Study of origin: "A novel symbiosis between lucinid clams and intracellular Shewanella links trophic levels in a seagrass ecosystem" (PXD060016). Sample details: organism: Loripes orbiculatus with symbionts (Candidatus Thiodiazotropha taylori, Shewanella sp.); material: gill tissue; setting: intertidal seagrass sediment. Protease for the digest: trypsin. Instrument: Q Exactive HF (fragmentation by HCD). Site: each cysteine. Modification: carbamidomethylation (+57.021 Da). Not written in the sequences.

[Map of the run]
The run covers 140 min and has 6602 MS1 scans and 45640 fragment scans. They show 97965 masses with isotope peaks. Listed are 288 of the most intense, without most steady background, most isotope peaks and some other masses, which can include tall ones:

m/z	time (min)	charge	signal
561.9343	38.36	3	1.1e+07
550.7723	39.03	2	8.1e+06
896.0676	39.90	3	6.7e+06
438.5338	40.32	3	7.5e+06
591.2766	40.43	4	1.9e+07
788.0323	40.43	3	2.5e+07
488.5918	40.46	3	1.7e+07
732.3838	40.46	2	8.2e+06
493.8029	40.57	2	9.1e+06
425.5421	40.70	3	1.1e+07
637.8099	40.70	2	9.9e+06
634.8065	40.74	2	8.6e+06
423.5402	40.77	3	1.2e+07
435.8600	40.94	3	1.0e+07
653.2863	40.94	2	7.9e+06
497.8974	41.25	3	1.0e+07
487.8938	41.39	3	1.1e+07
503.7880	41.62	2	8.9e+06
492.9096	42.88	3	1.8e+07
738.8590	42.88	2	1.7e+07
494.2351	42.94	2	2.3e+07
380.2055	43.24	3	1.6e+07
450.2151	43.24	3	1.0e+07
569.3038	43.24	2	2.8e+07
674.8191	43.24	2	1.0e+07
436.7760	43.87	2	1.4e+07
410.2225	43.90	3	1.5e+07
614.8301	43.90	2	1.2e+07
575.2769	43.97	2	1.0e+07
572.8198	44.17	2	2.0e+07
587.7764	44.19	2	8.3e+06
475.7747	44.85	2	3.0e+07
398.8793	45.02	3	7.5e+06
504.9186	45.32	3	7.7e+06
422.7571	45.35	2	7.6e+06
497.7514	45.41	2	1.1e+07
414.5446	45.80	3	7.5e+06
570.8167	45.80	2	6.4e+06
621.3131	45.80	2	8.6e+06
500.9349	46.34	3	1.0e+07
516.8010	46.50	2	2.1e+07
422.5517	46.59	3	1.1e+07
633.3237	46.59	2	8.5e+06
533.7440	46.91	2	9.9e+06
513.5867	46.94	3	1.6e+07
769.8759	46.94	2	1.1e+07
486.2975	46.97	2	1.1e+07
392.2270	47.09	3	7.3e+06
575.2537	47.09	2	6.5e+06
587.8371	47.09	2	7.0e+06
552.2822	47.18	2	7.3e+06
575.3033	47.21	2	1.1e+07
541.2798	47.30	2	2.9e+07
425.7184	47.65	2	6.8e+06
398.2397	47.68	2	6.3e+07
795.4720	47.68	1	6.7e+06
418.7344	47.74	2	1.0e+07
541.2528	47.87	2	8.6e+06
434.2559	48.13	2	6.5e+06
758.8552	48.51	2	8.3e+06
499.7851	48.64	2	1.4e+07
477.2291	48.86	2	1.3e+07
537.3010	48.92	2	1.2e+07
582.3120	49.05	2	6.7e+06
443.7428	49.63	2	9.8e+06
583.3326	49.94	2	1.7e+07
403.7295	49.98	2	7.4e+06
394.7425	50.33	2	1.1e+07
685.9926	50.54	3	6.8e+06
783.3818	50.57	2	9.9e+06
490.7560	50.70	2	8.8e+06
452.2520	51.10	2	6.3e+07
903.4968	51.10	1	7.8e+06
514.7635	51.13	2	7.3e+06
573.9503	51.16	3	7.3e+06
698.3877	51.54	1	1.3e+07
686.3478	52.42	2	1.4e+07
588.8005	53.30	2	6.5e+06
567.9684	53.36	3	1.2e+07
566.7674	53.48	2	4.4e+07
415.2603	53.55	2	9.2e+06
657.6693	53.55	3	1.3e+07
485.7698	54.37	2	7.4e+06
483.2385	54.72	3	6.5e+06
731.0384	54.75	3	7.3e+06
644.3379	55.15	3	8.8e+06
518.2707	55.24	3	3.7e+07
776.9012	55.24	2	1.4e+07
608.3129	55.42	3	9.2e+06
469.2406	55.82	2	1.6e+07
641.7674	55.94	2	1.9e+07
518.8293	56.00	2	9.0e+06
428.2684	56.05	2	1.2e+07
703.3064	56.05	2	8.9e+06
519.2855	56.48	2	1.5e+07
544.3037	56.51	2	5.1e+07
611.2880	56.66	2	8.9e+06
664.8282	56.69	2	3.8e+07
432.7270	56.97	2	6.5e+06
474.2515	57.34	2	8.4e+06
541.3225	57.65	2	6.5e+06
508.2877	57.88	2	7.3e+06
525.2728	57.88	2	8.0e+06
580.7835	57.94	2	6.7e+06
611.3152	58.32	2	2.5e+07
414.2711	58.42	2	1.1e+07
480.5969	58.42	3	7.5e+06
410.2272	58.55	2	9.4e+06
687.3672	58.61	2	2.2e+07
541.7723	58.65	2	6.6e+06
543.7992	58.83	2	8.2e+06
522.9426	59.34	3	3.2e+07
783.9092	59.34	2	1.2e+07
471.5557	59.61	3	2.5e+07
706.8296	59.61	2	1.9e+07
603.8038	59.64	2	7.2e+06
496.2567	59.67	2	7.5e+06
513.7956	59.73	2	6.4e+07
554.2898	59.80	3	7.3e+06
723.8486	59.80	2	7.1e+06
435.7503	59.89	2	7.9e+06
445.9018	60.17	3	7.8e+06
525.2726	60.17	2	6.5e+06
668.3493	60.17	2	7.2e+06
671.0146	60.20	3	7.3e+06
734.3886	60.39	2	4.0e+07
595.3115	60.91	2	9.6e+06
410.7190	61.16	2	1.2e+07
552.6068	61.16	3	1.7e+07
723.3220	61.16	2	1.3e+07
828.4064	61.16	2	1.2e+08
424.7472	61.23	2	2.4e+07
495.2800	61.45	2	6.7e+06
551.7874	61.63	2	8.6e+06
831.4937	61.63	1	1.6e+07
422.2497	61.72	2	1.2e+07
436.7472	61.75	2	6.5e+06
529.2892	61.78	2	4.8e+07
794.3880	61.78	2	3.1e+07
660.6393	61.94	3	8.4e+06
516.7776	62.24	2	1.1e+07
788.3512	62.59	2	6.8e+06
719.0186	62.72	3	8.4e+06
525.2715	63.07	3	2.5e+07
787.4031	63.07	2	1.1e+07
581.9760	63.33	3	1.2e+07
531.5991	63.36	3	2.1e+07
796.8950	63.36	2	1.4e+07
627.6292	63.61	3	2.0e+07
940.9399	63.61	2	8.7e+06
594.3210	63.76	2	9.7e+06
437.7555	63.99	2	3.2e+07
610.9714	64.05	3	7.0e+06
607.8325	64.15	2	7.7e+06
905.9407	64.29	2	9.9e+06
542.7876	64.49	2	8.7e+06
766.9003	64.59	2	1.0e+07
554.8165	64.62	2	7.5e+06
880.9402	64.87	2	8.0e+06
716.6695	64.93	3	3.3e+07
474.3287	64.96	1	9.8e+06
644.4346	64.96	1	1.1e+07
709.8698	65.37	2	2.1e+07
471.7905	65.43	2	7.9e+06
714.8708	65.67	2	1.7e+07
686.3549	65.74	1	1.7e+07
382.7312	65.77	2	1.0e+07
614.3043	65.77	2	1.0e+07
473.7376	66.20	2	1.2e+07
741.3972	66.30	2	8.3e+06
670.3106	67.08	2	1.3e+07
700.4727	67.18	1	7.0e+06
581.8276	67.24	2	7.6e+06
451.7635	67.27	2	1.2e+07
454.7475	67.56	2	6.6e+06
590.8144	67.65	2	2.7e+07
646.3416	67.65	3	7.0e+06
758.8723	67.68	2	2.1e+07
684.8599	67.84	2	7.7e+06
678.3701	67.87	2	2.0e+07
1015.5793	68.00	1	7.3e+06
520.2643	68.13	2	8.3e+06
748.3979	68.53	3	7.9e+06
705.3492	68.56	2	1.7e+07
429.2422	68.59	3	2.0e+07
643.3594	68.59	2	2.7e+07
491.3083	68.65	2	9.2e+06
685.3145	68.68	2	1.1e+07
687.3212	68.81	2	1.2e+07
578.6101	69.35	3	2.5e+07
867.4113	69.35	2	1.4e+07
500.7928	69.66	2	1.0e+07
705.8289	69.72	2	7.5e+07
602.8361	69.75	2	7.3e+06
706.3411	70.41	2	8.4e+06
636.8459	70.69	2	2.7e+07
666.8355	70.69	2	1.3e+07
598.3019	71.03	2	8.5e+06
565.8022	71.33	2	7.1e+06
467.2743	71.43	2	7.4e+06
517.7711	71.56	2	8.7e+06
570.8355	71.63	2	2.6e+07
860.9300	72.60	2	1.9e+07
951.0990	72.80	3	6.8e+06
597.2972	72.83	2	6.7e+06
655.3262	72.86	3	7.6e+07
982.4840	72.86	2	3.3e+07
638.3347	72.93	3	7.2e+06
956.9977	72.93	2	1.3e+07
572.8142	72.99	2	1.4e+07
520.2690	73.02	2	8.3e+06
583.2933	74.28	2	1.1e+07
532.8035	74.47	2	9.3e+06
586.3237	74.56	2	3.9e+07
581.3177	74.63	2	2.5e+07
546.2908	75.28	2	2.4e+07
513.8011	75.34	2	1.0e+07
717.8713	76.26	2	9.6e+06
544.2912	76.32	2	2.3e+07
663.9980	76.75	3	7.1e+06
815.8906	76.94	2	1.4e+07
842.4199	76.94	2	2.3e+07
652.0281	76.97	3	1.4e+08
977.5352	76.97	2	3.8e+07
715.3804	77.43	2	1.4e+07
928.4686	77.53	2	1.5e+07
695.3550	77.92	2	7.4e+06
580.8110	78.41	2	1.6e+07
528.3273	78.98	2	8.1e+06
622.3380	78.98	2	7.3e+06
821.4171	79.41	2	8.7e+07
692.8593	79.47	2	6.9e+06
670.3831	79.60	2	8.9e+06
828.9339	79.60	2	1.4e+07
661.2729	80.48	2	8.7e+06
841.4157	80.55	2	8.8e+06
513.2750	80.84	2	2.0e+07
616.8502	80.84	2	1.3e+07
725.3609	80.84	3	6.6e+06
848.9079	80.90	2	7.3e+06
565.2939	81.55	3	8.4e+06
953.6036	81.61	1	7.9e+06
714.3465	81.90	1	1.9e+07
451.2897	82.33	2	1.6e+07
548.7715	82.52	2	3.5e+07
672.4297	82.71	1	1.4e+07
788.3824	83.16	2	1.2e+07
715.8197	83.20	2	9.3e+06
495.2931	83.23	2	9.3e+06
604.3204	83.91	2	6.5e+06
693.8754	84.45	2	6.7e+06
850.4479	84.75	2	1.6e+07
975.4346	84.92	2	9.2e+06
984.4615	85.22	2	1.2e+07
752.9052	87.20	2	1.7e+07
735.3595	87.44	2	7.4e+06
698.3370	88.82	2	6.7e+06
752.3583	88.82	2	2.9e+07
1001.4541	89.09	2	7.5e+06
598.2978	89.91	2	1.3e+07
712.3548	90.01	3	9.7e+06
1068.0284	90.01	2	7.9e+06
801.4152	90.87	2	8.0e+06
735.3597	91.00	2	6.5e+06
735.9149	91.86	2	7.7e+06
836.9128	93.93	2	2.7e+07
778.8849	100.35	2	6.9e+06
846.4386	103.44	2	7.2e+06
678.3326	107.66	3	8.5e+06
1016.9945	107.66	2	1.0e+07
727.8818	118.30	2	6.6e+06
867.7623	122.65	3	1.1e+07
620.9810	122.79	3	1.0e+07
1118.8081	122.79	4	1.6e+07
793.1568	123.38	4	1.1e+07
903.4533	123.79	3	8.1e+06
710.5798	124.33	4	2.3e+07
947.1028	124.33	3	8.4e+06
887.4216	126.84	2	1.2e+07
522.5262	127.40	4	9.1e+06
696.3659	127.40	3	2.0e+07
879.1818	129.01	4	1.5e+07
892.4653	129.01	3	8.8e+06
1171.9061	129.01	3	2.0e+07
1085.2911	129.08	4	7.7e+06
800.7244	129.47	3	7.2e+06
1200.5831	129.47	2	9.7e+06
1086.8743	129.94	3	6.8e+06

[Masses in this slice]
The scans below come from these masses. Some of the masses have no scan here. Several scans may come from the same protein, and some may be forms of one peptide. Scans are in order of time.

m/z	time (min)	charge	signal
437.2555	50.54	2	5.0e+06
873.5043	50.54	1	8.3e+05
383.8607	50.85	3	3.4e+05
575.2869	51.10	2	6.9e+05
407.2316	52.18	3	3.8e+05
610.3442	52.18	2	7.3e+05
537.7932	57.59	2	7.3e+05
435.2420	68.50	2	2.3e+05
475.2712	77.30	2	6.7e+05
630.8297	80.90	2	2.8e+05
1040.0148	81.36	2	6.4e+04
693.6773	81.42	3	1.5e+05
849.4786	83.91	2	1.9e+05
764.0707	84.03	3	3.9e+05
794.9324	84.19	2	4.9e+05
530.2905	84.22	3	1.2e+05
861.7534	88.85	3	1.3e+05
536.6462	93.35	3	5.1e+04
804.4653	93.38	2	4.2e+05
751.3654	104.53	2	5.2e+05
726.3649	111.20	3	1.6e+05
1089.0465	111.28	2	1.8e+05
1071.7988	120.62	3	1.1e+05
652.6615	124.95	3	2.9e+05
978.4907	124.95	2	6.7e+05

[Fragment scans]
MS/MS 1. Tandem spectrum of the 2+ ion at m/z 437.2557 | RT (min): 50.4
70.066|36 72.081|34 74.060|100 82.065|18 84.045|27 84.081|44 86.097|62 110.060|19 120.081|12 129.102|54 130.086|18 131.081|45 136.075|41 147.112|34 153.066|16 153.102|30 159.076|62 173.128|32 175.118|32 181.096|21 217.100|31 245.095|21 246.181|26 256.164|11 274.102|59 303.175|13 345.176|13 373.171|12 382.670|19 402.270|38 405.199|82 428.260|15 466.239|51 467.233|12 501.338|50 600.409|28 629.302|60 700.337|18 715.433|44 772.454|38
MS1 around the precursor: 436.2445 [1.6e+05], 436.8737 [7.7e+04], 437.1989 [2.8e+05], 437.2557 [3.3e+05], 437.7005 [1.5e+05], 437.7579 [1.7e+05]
Proposed peptide: TGDVVGVVK 99%
From: Thiosulfate oxidation carrier protein SoxY (soxY, A0A9E4P3G7, Candidatus Thiodiazotropha)
Ion assignments:
- 74.060: a1
- 159.076: b2
- 274.102: b3
- 129.102: y1-18
- 501.338: y5
- 131.081: a2
- 715.433: y7
- 84.081: imm(K-17)
- 772.454: y8
- 402.270: y4
- 72.081: imm(V)
- 147.112: y1
- 600.409: y6
- 246.181: y2
- 130.086: y1-17
- 345.176: a4
- 373.171: b4
- 256.164: int. VVG

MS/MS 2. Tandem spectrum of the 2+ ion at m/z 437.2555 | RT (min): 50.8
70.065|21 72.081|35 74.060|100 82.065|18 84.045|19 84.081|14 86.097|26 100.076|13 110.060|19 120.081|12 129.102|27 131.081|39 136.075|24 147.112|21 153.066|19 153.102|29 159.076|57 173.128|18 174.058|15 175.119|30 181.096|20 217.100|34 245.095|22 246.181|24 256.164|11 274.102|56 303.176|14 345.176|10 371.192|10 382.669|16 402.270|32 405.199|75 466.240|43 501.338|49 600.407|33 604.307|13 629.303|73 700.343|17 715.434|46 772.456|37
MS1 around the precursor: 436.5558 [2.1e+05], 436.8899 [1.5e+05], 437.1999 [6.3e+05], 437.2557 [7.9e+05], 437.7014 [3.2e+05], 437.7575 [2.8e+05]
Same precursor as scan 1 and at about the same time. Shared peaks include scan 1's b3, y1, y2, y4, y5, y6, y7 and y8.
Proposed peptide: TGDVVGVVK 99%
From: Thiosulfate oxidation carrier protein SoxY (soxY, A0A9E4P3G7, Candidatus Thiodiazotropha)
Ion assignments:
- 74.060: a1
- 159.076: b2
- 274.102: b3
- 501.338: y5
- 715.434: y7
- 131.081: a2
- 772.456: y8
- 72.081: imm(V)
- 600.407: y6
- 402.270: y4
- 129.102: y1-18
- 246.181: y2
- 147.112: y1
- 84.081: imm(K-17)
- 256.164: int. VVG
- 371.192: int. GDVV

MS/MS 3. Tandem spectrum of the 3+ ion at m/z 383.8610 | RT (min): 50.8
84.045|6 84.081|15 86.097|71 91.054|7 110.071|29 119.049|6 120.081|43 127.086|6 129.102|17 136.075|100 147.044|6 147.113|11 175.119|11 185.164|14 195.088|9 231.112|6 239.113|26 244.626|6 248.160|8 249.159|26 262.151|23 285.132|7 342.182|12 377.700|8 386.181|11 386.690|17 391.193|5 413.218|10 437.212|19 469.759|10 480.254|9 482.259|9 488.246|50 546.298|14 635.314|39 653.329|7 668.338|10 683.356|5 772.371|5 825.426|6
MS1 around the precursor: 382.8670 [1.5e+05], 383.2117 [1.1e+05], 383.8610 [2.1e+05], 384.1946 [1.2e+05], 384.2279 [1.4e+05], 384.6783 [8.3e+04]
Proposed peptide: YITHFPESR 99%
From: Phosphoenolpyruvate carboxykinase [GTP] (JAZ07_04735, A0A9E4N2S0, Candidatus Thiodiazotropha)
Ion assignments:
- 136.075: imm(Y)
- 86.097: imm(L/I)
- 488.246: y4
- 120.081: imm(F)
- 635.314: y5
- 110.071: imm(H)
- 239.113: int. TH
- 249.159: a2
- 262.151: y2
- 437.212: y7^2
- 386.690: y6^2
- 386.181: int. THF
- 175.119: y1
- 285.132: int. HF
- 84.045: imm(E-18)
- 244.626: y4^2
- 772.371: y6
- 391.193: y3

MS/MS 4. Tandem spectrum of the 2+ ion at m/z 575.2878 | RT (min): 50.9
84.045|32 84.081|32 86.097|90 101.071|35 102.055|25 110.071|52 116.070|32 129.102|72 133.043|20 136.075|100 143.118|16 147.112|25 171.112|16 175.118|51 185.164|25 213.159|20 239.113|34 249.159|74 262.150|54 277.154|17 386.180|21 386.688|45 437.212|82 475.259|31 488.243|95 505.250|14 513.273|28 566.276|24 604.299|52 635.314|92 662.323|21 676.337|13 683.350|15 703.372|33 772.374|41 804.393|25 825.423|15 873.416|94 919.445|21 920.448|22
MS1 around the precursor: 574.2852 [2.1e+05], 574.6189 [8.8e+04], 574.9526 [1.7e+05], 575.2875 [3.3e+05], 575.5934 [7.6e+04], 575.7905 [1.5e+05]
Same neutral mass as scan 3, at another charge and at about the same time. Recurring here: that scan's y1, y2, y4, y5, y6, y6^2 and y7^2.
Proposed peptide: YITHFPESR 99%
From: Phosphoenolpyruvate carboxykinase [GTP] (JAZ07_04735, A0A9E4N2S0, Candidatus Thiodiazotropha)
Ion assignments:
- 136.075: imm(Y)
- 488.243: y4
- 873.416: y7
- 635.314: y5
- 86.097: imm(L/I)
- 437.212: y7^2
- 249.159: a2
- 262.150: y2
- 110.071: imm(H)
- 175.118: y1
- 386.688: y6^2
- 772.374: y6
- 239.113: int. TH
- 84.045: imm(E-18)
- 102.055: imm(E)
- 566.276: p-18^2
- 386.180: int. THF
- 662.323: b5
- 277.154: b2

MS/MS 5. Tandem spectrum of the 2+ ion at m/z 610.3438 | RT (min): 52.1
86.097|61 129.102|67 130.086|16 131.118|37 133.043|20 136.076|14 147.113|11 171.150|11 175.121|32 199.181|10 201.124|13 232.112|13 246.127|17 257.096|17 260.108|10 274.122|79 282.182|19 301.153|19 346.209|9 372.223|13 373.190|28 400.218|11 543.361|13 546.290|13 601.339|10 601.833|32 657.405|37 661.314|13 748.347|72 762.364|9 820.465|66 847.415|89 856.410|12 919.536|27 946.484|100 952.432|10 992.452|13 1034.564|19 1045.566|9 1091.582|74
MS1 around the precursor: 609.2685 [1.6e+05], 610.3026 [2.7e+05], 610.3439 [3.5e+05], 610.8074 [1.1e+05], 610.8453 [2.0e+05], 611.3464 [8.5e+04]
Proposed peptide: KGDVYNAVVVR 99%
From: Large ribosomal subunit protein uL14 (rplN, A0A1S2TWT0, Shewanella algae)
Ion assignments:
- 946.484: b9
- 1091.582: y10
- 820.465: y7
- 657.405: y6
- 601.833: p-17^2
- 175.121: y1
- 919.536: y8
- 1034.564: y9
- 301.153: b3
- 136.076: imm(Y)
- 543.361: y5
- 372.223: a4
- 546.290: y10^2
- 400.218: b4
- 601.339: p-18^2
- 1045.566: b10

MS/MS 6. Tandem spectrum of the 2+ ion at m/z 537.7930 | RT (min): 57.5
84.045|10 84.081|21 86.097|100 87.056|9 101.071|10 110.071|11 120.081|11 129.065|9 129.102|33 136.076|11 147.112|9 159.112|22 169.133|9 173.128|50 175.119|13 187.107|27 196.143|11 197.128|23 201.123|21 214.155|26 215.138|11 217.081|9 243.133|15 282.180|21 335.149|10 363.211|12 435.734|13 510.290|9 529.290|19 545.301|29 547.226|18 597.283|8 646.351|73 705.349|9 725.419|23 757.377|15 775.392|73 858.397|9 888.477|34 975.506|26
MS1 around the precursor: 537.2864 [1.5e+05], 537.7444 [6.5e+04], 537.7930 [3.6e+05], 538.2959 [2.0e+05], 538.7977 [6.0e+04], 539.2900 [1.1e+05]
Proposed peptide: VSIETGEIAR 99%
From: Polyribonucleotide nucleotidyltransferase (pnp, A0A9E4NM29, Candidatus Thiodiazotropha)
Ion assignments:
- 86.097: imm(L/I)
- 775.392: y7
- 646.351: y6
- 173.128: int. SI-28
- 888.477: y8
- 545.301: y5
- 187.107: b2
- 975.506: y9
- 159.112: a2
- 282.180: b3-18
- 201.123: int. SI
- 243.133: int. IE
- 757.377: y7-18
- 175.119: y1
- 435.734: y8-18^2
- 215.138: int. IE-28
- 84.045: imm(E-18)

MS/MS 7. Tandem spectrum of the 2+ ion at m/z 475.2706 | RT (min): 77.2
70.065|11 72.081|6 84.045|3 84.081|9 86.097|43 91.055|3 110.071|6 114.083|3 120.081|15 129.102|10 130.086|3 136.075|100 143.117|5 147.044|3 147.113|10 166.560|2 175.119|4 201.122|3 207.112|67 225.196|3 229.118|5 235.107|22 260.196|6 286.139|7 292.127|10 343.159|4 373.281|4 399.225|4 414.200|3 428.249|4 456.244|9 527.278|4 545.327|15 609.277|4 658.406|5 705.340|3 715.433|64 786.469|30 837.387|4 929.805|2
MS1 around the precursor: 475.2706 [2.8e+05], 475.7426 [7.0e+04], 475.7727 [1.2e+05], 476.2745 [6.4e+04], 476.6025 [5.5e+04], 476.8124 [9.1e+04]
Proposed peptide: YAGIGDIIK 95%
From: Large ribosomal subunit protein uL14 (rplN, A0A1S2TWT0, Shewanella algae)
Ion assignments:
- 136.075: imm(Y)
- 207.112: a2
- 715.433: y7
- 86.097: imm(L/I)
- 786.469: y8
- 235.107: b2
- 545.327: y5
- 292.127: b3
- 129.102: y1-18
- 147.113: y1
- 84.081: imm(K-17)
- 286.139: int. IGD
- 260.196: y2
- 229.118: int. DI
- 658.406: y6
- 343.159: int. GIGD
- 373.281: y3
- 399.225: int. IGDI
- 130.086: y1-17
- 201.122: int. DI-28

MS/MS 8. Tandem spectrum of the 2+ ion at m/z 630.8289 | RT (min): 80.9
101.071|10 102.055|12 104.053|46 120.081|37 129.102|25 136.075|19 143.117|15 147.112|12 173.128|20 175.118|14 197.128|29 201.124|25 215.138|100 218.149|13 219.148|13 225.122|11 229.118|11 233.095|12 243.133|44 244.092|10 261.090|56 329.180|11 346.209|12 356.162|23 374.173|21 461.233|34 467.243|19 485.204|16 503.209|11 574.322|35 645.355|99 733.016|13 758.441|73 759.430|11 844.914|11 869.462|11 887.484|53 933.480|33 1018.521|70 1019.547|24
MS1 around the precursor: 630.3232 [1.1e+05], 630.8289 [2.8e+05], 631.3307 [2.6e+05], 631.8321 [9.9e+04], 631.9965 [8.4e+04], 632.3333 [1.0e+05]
Proposed peptide: EIMEIALDQAK 99%
From: Polyribonucleotide nucleotidyltransferase (pnp, A0A9E4NM29, Candidatus Thiodiazotropha)
Ion assignments:
- 215.138: a2
- 645.355: y6
- 758.441: y7
- 1018.521: y9
- 261.090: int. ME
- 887.484: y8
- 104.053: imm(M)
- 243.133: b2
- 574.322: y5
- 461.233: y4
- 201.124: y2-17
- 129.102: y1-18
- 356.162: b3-18
- 374.173: b3
- 485.204: b4-18
- 218.149: y2
- 102.055: a1
- 346.209: y3
- 233.095: int. ME-28
- 147.112: y1
- 503.209: b4
- 225.122: b2-18
- 329.180: y3-17
- 229.118: int. LD
- 869.462: y8-18
- 244.092: int. DQ
- 101.071: imm(Q)

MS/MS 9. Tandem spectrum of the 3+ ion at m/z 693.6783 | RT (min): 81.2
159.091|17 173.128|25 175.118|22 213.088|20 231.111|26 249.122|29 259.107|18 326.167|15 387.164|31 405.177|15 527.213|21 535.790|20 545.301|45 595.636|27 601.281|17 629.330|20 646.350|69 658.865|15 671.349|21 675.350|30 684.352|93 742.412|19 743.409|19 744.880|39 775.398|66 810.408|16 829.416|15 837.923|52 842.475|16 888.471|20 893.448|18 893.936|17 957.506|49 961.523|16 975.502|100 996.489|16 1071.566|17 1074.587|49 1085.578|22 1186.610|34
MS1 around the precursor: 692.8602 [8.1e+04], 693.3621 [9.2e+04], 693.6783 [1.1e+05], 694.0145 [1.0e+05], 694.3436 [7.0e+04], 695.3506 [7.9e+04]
Against scan 6, the neutral mass is about 1004.44 Da heavier. Recurring here: that scan's y1, y5, y6, y7, y8 and y9.
Proposed peptide: EFQWGDNKVSIETGEIAR 99%
From: Polyribonucleotide nucleotidyltransferase (pnp, A0A9E4NM29, Candidatus Thiodiazotropha)
Ion assignments:
- 975.502: y9
- 646.350: y6
- 775.398: y7
- 837.923: y15^2
- 957.506: y9-18
- 1074.587: y10
- 545.301: y5
- 744.880: y14^2
- 387.164: b3-18
- 249.122: a2
- 175.118: y1
- 888.471: y8
- 629.330: y6-17
- 259.107: b2-18
- 893.448: y16-17^2
- 159.091: imm(W)
- 405.177: b3
- 658.865: y12^2
- 829.416: y15-17^2

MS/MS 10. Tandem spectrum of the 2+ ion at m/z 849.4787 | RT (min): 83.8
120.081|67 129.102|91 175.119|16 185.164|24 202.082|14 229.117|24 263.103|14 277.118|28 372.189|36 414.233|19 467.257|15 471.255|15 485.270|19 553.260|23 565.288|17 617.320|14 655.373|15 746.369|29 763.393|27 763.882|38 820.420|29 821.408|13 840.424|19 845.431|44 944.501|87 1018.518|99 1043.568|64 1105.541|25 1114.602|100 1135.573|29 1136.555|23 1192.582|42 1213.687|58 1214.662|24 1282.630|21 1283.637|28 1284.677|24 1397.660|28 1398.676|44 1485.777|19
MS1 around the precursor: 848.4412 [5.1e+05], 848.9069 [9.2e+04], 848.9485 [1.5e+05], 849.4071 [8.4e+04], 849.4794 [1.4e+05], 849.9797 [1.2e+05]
Proposed peptide: unidentified

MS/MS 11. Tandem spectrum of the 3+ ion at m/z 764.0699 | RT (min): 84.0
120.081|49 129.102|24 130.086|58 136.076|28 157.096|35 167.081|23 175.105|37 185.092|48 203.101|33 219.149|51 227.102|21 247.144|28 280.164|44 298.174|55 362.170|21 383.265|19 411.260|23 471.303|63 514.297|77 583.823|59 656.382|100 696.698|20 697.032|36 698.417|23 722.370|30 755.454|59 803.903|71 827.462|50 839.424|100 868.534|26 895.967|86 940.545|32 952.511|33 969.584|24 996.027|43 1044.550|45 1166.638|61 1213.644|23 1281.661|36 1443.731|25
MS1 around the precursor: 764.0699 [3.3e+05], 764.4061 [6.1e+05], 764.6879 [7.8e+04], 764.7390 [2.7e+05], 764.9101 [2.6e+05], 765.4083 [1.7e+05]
Proposed peptide: TTPSIIAYTEDETLVGQPAKR 99%
Ion assignments:
- 839.424: y15^2
- 656.382: y6
- 895.967: y16^2
- 803.903: y14^2
- 471.303: y4
- 755.454: y7
- 298.174: int. PSI
- 185.092: b2-18
- 1044.550: y19^2
- 280.164: int. PSI-18
- 996.027: y18^2
- 175.105: a2
- 697.032: y19^3 iso1
- 157.096: int. VG
- 203.101: b2
- 952.511: y17^2
- 722.370: y13^2
- 136.076: imm(Y)
- 868.534: y8
- 1443.731: y13
- 969.584: y9
- 129.102: int. VG-28
- 1213.644: y11
- 411.260: int. PSII
- 696.698: y19^3

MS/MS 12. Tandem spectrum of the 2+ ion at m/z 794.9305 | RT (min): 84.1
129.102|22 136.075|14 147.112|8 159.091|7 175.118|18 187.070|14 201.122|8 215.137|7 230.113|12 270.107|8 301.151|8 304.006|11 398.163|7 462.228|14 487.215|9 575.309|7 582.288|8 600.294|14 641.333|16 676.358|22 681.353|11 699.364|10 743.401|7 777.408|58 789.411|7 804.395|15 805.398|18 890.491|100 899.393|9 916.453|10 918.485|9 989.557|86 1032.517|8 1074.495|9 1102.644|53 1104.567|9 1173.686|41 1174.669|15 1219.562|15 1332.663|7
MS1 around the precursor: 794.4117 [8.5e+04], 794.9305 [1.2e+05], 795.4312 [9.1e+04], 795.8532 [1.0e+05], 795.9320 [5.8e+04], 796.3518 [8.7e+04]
Proposed peptide: GETQALVITTLGTER 99%
From: a variant or close relative of Polyribonucleotide nucleotidyltransferase (pnp, A0A9E4NM29, Candidatus Thiodiazotropha)
Ion assignments:
- 890.491: y8
- 989.557: y9
- 777.408: y7
- 1102.644: y10
- 1173.686: y11
- 676.358: y6
- 175.118: y1
- 600.294: b6
- 187.070: b2
- 462.228: y4
- 230.113: int. TQ
- 681.353: b7-18
- 699.364: b7
- 487.215: b5
- 270.107: b3-18
- 582.288: b6-18
- 301.151: int. TQA
- 398.163: b4-18
- 215.137: int. IT
- 575.309: y5

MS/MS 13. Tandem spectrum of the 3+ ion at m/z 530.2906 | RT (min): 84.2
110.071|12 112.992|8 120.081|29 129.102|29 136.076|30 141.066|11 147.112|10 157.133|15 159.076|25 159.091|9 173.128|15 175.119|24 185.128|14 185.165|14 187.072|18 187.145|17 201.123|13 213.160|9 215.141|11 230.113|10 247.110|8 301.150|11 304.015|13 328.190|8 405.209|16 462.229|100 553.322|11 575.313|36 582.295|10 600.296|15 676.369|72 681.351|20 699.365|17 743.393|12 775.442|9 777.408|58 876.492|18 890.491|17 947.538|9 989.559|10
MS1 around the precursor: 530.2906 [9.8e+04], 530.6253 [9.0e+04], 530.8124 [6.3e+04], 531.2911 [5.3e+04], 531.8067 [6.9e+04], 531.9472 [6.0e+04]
Same neutral mass as scan 12, at another charge and at about the same time. Shared peaks include scan 12's b6, b7, y1, y4, y5, y7, y8 and y9.
Proposed peptide: GETQALVITTLGTER 99%
From: a variant or close relative of Polyribonucleotide nucleotidyltransferase (pnp, A0A9E4NM29, Candidatus Thiodiazotropha)
Ion assignments:
- 462.229: y4
- 777.408: y7
- 575.313: y5
- 159.076: a2
- 175.119: y1
- 681.351: b7-18
- 187.072: b2
- 890.491: y8
- 699.365: b7
- 405.209: y3
- 600.296: b6
- 157.133: int. AL-28
- 185.128: int. AL
- 185.165: int. LV-28
- 301.150: int. TQA
- 230.113: int. TQ
- 989.559: y9
- 213.160: int. LV

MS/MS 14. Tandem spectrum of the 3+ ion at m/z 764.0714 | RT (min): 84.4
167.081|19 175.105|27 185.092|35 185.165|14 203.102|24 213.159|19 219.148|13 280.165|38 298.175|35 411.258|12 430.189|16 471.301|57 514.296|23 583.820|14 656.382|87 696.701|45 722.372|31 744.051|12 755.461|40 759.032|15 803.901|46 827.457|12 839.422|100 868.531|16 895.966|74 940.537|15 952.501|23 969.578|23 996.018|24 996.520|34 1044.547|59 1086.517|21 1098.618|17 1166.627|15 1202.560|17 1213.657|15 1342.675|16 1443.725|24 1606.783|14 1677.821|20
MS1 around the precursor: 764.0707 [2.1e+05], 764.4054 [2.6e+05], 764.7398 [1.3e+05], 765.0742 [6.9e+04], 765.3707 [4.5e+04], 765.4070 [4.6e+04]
The same precursor as scan 11 and at about the same time. The peaks in common include that scan's y13^2, y14^2, y15^2, y16^2, y17^2, y18^2, y19^2 and y19^3.
Proposed peptide: TTPSIIAYTEDETLVGQPAKR 99%
Ion assignments:
- 839.422: y15^2
- 656.382: y6
- 895.966: y16^2
- 1044.547: y19^2
- 471.301: y4
- 803.901: y14^2
- 696.701: y19^3
- 755.461: y7
- 280.165: int. PSI-18
- 298.175: int. PSI
- 185.092: b2-18
- 996.520: y18^2 iso1
- 722.372: y13^2
- 175.105: a2
- 203.102: b2
- 996.018: y18^2
- 1443.725: y13
- 952.501: y17^2
- 969.578: y9
- 1677.821: y15
- 213.159: int. LV
- 1098.618: y10
- 1342.675: y12
- 868.531: y8
- 1213.657: y11
- 1606.783: y14
- 185.165: int. LV-28
- 411.258: int. PSII

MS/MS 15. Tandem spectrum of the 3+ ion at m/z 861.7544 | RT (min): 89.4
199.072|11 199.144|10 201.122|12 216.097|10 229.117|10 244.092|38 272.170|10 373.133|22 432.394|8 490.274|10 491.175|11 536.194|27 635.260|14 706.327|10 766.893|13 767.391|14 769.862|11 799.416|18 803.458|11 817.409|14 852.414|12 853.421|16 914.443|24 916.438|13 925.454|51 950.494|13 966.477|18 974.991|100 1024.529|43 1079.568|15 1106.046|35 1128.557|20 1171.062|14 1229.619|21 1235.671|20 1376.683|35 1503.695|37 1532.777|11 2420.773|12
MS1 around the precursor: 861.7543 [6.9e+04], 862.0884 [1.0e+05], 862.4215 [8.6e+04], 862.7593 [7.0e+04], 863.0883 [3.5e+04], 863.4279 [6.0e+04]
Proposed peptide: not identified

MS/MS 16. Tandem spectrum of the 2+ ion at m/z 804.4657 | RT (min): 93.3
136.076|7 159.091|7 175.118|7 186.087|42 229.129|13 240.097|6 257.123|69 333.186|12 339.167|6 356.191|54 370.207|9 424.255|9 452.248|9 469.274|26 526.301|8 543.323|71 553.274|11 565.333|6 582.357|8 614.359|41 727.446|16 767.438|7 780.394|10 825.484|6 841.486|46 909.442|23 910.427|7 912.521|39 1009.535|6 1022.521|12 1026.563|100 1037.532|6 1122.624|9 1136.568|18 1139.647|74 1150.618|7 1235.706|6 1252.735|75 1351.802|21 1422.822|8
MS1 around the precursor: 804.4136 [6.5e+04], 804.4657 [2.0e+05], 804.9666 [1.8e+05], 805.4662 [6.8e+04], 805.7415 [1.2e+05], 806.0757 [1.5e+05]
Proposed peptide: NAAVLLNANLAPIGTR 99%
From: Large ribosomal subunit protein uL14 (rplN, A0A1S2TWT0, Shewanella algae)
Ion assignments:
- 1026.563: y10
- 1252.735: y12
- 1139.647: y11
- 543.323: y5
- 257.123: b3
- 356.191: b4
- 841.486: y8
- 186.087: b2
- 614.359: y6
- 912.521: y9
- 469.274: b5
- 1351.802: y13
- 727.446: y7
- 229.129: a3
- 333.186: y3
- 452.248: b5-17
- 370.207: int. ANLA
- 1122.624: y11-17
- 526.301: y5-17
- 582.357: b6
- 767.438: b8
- 175.118: y1
- 339.167: b4-17
- 565.333: b6-17
- 1009.535: y10-17
- 1235.706: y12-17
- 240.097: b3-17
Likely interfering peptide: IATWNLENLGTYGR (2+, m/z 804.41): y5 553.274, y7 780.394, y8 909.442, y9 1022.521, y10 1136.568

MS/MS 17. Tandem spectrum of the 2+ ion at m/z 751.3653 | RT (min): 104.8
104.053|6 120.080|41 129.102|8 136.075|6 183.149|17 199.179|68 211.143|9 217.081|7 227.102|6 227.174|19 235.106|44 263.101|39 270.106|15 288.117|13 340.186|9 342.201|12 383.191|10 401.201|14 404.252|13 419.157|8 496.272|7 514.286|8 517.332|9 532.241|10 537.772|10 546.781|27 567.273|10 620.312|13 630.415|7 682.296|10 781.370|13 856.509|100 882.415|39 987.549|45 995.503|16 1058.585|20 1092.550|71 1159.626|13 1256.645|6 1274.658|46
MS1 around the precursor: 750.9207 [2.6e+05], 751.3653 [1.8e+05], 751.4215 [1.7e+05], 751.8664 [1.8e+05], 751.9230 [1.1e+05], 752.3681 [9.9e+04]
Proposed peptide: DFFPLTVDYQEK 99%
From: Polyribonucleotide nucleotidyltransferase (pnp, A0A9E4NM29, Candidatus Thiodiazotropha)
Ion assignments:
- 1092.550: y9
- 235.106: a2
- 120.080: imm(F)
- 263.101: b2
- 882.415: y7
- 546.781: y9^2
- 183.149: int. PL-28
- 995.503: y8
- 620.312: b5
- 781.370: y6
- 567.273: y4
- 537.772: y9-18^2
- 682.296: y5
- 211.143: int. PL
- 129.102: y1-18
- 136.075: imm(Y)

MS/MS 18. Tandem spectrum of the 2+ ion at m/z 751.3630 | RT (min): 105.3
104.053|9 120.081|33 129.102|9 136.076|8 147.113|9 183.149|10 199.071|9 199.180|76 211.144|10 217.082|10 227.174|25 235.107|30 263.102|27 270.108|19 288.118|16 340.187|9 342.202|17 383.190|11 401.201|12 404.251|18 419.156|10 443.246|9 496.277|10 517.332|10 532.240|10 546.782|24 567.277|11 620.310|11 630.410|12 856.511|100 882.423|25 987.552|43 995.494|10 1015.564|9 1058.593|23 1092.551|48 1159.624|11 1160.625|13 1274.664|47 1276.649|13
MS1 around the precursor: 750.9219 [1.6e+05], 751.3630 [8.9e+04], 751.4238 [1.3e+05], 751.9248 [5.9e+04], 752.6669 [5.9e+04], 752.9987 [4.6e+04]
The same precursor as scan 17 and at about the same time. Recurring here: scan 17's b2, b5, y4, y7, y8, y9 and y9^2.
Proposed peptide: DFFPLTVDYQEK 99%
From: Polyribonucleotide nucleotidyltransferase (pnp, A0A9E4NM29, Candidatus Thiodiazotropha)
Ion assignments:
- 1092.551: y9
- 120.081: imm(F)
- 235.107: a2
- 263.102: b2
- 882.423: y7
- 546.782: y9^2
- 620.310: b5
- 567.277: y4
- 995.494: y8
- 129.102: y1-18
- 147.113: y1
- 136.076: imm(Y)

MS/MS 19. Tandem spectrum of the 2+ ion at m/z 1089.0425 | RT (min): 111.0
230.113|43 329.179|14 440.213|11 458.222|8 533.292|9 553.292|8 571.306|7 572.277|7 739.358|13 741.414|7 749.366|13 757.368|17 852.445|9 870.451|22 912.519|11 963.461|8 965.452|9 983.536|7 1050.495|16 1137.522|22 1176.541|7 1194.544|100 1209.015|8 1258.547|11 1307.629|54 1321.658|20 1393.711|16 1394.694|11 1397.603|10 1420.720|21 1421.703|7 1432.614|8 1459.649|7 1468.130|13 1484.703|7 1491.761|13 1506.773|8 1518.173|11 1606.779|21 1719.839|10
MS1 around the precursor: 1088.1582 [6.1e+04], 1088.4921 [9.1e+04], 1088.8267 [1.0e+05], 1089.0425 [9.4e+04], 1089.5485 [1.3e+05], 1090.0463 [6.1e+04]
Proposed peptide: ELSGALDALLGSSDVSESADIK 99%
From: Thiosulfate oxidation carrier protein SoxY (soxY, A0A9E4P3G7, Candidatus Thiodiazotropha)
Ion assignments:
- 1194.544: y12
- 1307.629: y13
- 870.451: b9
- 1137.522: y11
- 1606.779: y16
- 1420.720: y14
- 757.368: b8
- 1050.495: y10
- 329.179: int. LSGA
- 749.366: y7
- 1491.761: y15
- 739.358: b8-18
- 440.213: b5-18
- 1719.839: y17
- 852.445: b9-18
- 533.292: y5
- 458.222: b5
- 963.461: y9
- 553.292: b6-18
- 1176.541: y12-18
- 571.306: b6
- 983.536: b10

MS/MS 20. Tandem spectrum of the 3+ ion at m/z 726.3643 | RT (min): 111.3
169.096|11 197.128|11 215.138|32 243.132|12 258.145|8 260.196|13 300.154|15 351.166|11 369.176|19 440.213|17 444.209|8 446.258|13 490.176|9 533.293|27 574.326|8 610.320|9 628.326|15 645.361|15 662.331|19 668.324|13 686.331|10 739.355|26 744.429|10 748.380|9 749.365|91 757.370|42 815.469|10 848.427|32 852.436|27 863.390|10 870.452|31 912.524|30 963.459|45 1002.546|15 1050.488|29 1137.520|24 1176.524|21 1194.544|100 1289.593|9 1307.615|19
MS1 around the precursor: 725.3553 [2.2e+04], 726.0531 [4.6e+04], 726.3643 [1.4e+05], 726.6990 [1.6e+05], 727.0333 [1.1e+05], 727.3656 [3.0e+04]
Same neutral mass as scan 19, in a different charge state and at about the same time. Shared peaks include scan 19's b9, y5, y7, y9, y10, y11, y12 and y13.
Proposed peptide: ELSGALDALLGSSDVSESADIK 99%
From: Thiosulfate oxidation carrier protein SoxY (soxY, A0A9E4P3G7, Candidatus Thiodiazotropha)
Ion assignments:
- 1194.544: y12
- 749.365: y7
- 963.459: y9
- 757.370: b8
- 215.138: a2
- 848.427: y8
- 870.452: b9
- 1050.488: y10
- 852.436: b9-18
- 533.293: y5
- 739.355: b8-18
- 1137.520: y11
- 1176.524: y12-18
- 662.331: y6
- 369.176: b4-18
- 1307.615: y13
- 440.213: b5-18
- 300.154: int. ALD
- 446.258: y4
- 668.324: b7-18
- 260.196: y2
- 243.132: b2
- 686.331: b7
- 258.145: y5-18^2

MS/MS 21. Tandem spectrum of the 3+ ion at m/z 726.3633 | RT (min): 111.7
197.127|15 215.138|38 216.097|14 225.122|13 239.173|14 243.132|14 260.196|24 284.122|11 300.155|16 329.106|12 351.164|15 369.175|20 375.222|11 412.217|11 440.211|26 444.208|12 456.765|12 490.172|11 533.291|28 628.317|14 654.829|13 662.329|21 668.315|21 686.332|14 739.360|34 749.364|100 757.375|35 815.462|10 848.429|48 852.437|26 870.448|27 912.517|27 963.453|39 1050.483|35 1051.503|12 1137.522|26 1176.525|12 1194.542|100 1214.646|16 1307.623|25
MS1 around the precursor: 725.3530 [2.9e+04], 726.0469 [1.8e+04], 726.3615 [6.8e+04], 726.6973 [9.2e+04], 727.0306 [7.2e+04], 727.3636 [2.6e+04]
Same neutral mass as scan 19, in a different charge state. Shared peaks include that scan's b9, y5, y7, y9, y10, y11, y12 and y13.
Proposed peptide: ELSGALDALLGSSDVSESADIK 99%
From: Thiosulfate oxidation carrier protein SoxY (soxY, A0A9E4P3G7, Candidatus Thiodiazotropha)
Ion assignments:
- 1194.542: y12
- 749.364: y7
- 848.429: y8
- 963.453: y9
- 215.138: a2
- 757.375: b8
- 1050.483: y10
- 739.360: b8-18
- 533.291: y5
- 870.448: b9
- 852.437: b9-18
- 440.211: b5-18
- 1137.522: y11
- 1307.623: y13
- 260.196: y2
- 668.315: b7-18
- 662.329: y6
- 369.175: b4-18
- 300.155: int. ALD
- 243.132: b2
- 216.097: int. SGA
- 686.332: b7
- 225.122: b2-18
- 1176.525: y12-18
- 375.222: y3

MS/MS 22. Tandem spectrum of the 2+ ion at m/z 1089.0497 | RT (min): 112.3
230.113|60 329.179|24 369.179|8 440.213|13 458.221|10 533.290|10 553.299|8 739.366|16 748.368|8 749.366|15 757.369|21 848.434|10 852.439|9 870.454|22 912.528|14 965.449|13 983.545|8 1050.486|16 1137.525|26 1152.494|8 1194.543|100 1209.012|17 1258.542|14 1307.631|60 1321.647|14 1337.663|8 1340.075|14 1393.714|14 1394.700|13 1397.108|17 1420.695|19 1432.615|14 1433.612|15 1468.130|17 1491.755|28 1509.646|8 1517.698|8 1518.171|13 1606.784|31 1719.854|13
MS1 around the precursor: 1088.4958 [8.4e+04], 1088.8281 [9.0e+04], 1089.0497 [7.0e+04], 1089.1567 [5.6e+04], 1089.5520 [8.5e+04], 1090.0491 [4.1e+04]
Same neutral mass as scan 20, in a different charge state. The peaks in common include scan 20's b9, y5, y7, y8, y10, y11, y12 and y13.
Proposed peptide: ELSGALDALLGSSDVSESADIK 99%
From: Thiosulfate oxidation carrier protein SoxY (soxY, A0A9E4P3G7, Candidatus Thiodiazotropha)
Ion assignments:
- 1194.543: y12
- 1307.631: y13
- 1606.784: y16
- 1491.755: y15
- 1137.525: y11
- 329.179: int. LSGA
- 870.454: b9
- 757.369: b8
- 1420.695: y14
- 1050.486: y10
- 739.366: b8-18
- 749.366: y7
- 1719.854: y17
- 440.213: b5-18
- 458.221: b5
- 848.434: y8
- 533.290: y5
- 852.439: b9-18
- 553.299: b6-18
- 369.179: b4-18
- 983.545: b10

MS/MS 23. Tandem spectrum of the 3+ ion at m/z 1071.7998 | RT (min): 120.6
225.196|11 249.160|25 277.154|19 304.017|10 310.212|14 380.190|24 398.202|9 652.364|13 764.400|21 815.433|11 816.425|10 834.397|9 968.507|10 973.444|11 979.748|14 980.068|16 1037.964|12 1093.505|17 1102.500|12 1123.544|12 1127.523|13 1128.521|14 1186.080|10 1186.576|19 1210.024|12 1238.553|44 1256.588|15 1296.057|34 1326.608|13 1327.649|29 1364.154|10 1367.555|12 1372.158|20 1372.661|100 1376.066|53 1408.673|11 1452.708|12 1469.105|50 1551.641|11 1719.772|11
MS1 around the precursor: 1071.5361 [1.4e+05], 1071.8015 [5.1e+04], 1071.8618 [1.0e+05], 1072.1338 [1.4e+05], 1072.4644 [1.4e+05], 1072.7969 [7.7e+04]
Proposed peptide: IYWCDGSQQ(deam)EYDRLCDEMVNGGTFIR 70%; alternatively IYWCDGSQ(deam)QEYDRLCDEMVNGGTFIR 15%
Positional isomers that this scan does not fully resolve.
From: Phosphoenolpyruvate carboxykinase [GTP] (JAZ07_04735, A0A9E4N2S0, Candidatus Thiodiazotropha)
Ion assignments (best match):
- 1376.066: y23^2
- 1469.105: y24^2
- 1238.553: y21^2
- 1296.057: y22^2
- 249.160: a2
- 764.400: y7
- 277.154: b2
- 1123.544: y10
- 1367.555: y23-17^2
- 1102.500: y18^2
- 1037.964: y17^2
- 1210.024: y20^2
- 973.444: y16^2
- 834.397: y14^2

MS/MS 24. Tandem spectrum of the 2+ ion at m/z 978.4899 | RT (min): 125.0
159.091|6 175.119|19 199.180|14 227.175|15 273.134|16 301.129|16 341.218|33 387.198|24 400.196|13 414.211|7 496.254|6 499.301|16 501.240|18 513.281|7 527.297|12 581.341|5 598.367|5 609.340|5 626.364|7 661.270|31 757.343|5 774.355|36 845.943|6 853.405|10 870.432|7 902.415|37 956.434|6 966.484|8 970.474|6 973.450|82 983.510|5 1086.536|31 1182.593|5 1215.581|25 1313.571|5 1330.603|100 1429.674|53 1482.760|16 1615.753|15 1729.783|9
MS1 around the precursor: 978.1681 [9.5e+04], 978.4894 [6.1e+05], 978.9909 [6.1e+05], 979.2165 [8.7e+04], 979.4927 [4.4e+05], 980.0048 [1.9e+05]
Proposed peptide: LLNWVDEIAQLCNPDR 99%
From: Phosphoenolpyruvate carboxykinase [GTP] (JAZ07_04735, A0A9E4N2S0, Candidatus Thiodiazotropha)
Ion assignments:
- 1330.603: y11
- 973.450: y8
- 1429.674: y12
- 902.415: y7
- 774.355: y6
- 341.218: b3
- 1086.536: y9
- 661.270: y5
- 1215.581: y10
- 387.198: y3
- 175.119: y1
- 501.240: y4
- 273.134: int. NW-28
- 301.129: int. NW
- 499.301: a4
- 1615.753: y13
- 227.175: b2
- 199.180: a2
- 400.196: int. NWV
- 527.297: b4
- 853.405: b7-17
- 1729.783: y14
- 966.484: b8-17
- 870.432: b7
- 513.281: int. LNWV
- 626.364: b5
- 414.211: int. LNW
- 159.091: imm(W)
- 598.367: a5
- 609.340: b5-17
- 983.510: b8
- 1313.571: y11-17

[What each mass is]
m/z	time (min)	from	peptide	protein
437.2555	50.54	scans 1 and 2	TGDVVGVVK	soxY
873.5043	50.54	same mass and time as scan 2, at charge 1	TGDVVGVVK	soxY
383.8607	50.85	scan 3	YITHFPESR	Phosphoenolpyruvate carboxykinase [GTP] (A0A9E4N2S0)
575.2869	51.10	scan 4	YITHFPESR	Phosphoenolpyruvate carboxykinase [GTP] (A0A9E4N2S0)
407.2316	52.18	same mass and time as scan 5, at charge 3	KGDVYNAVVVR	rplN
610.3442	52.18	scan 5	KGDVYNAVVVR	rplN
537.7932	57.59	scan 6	VSIETGEIAR	pnp
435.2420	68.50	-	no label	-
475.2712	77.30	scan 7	YAGIGDIIK	rplN
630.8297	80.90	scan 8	EIMEIALDQAK	pnp
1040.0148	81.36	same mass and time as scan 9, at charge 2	EFQWGDNKVSIETGEIAR	pnp
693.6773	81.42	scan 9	EFQWGDNKVSIETGEIAR	pnp
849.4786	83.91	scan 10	no label	-
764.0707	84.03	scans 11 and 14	TTPSIIAYTEDETLVGQPAKR	-
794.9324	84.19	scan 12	GETQALVITTLGTER	a variant or close relative of pnp
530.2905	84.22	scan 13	GETQALVITTLGTER	a variant or close relative of pnp
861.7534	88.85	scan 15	no label	-
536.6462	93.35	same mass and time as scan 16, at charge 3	NAAVLLNANLAPIGTR	rplN
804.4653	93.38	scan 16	NAAVLLNANLAPIGTR	rplN
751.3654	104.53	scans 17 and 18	DFFPLTVDYQEK	pnp
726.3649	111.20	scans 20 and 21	ELSGALDALLGSSDVSESADIK	soxY
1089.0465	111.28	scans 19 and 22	ELSGALDALLGSSDVSESADIK	soxY
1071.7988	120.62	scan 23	IYWCDGSQQ(deam)EYDRLCDEMVNGGTFIR (site uncertain)	Phosphoenolpyruvate carboxykinase [GTP] (A0A9E4N2S0)
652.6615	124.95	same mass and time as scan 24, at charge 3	LLNWVDEIAQLCNPDR	Phosphoenolpyruvate carboxykinase [GTP] (A0A9E4N2S0)
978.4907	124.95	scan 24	LLNWVDEIAQLCNPDR	Phosphoenolpyruvate carboxykinase [GTP] (A0A9E4N2S0)

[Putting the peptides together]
- Scans 1, 2, 19, 20, 21 and 22: 2 peptides of Thiosulfate oxidation carrier protein SoxY (soxY, A0A9E4P3G7, Candidatus Thiodiazotropha). These scans cover residues 47-68 and 129-137 of its 158 residues.
- Scans 3, 4, 23 and 24: 3 peptides of Phosphoenolpyruvate carboxykinase [GTP] (JAZ07_04735, A0A9E4N2S0, Candidatus Thiodiazotropha). These scans cover residues 16-57 and 203-211 of its 230 residues.
- Scans 5, 7 and 16: 3 peptides of Large ribosomal subunit protein uL14 (rplN, A0A1S2TWT0, Shewanella algae). These scans cover residues 32-40, 54-64 and 82-97 of its 122 residues.
- Scans 6, 8, 9, 12, 13, 17 and 18: 5 peptides of Polyribonucleotide nucleotidyltransferase (pnp, A0A9E4NM29, Candidatus Thiodiazotropha) or of its close relatives.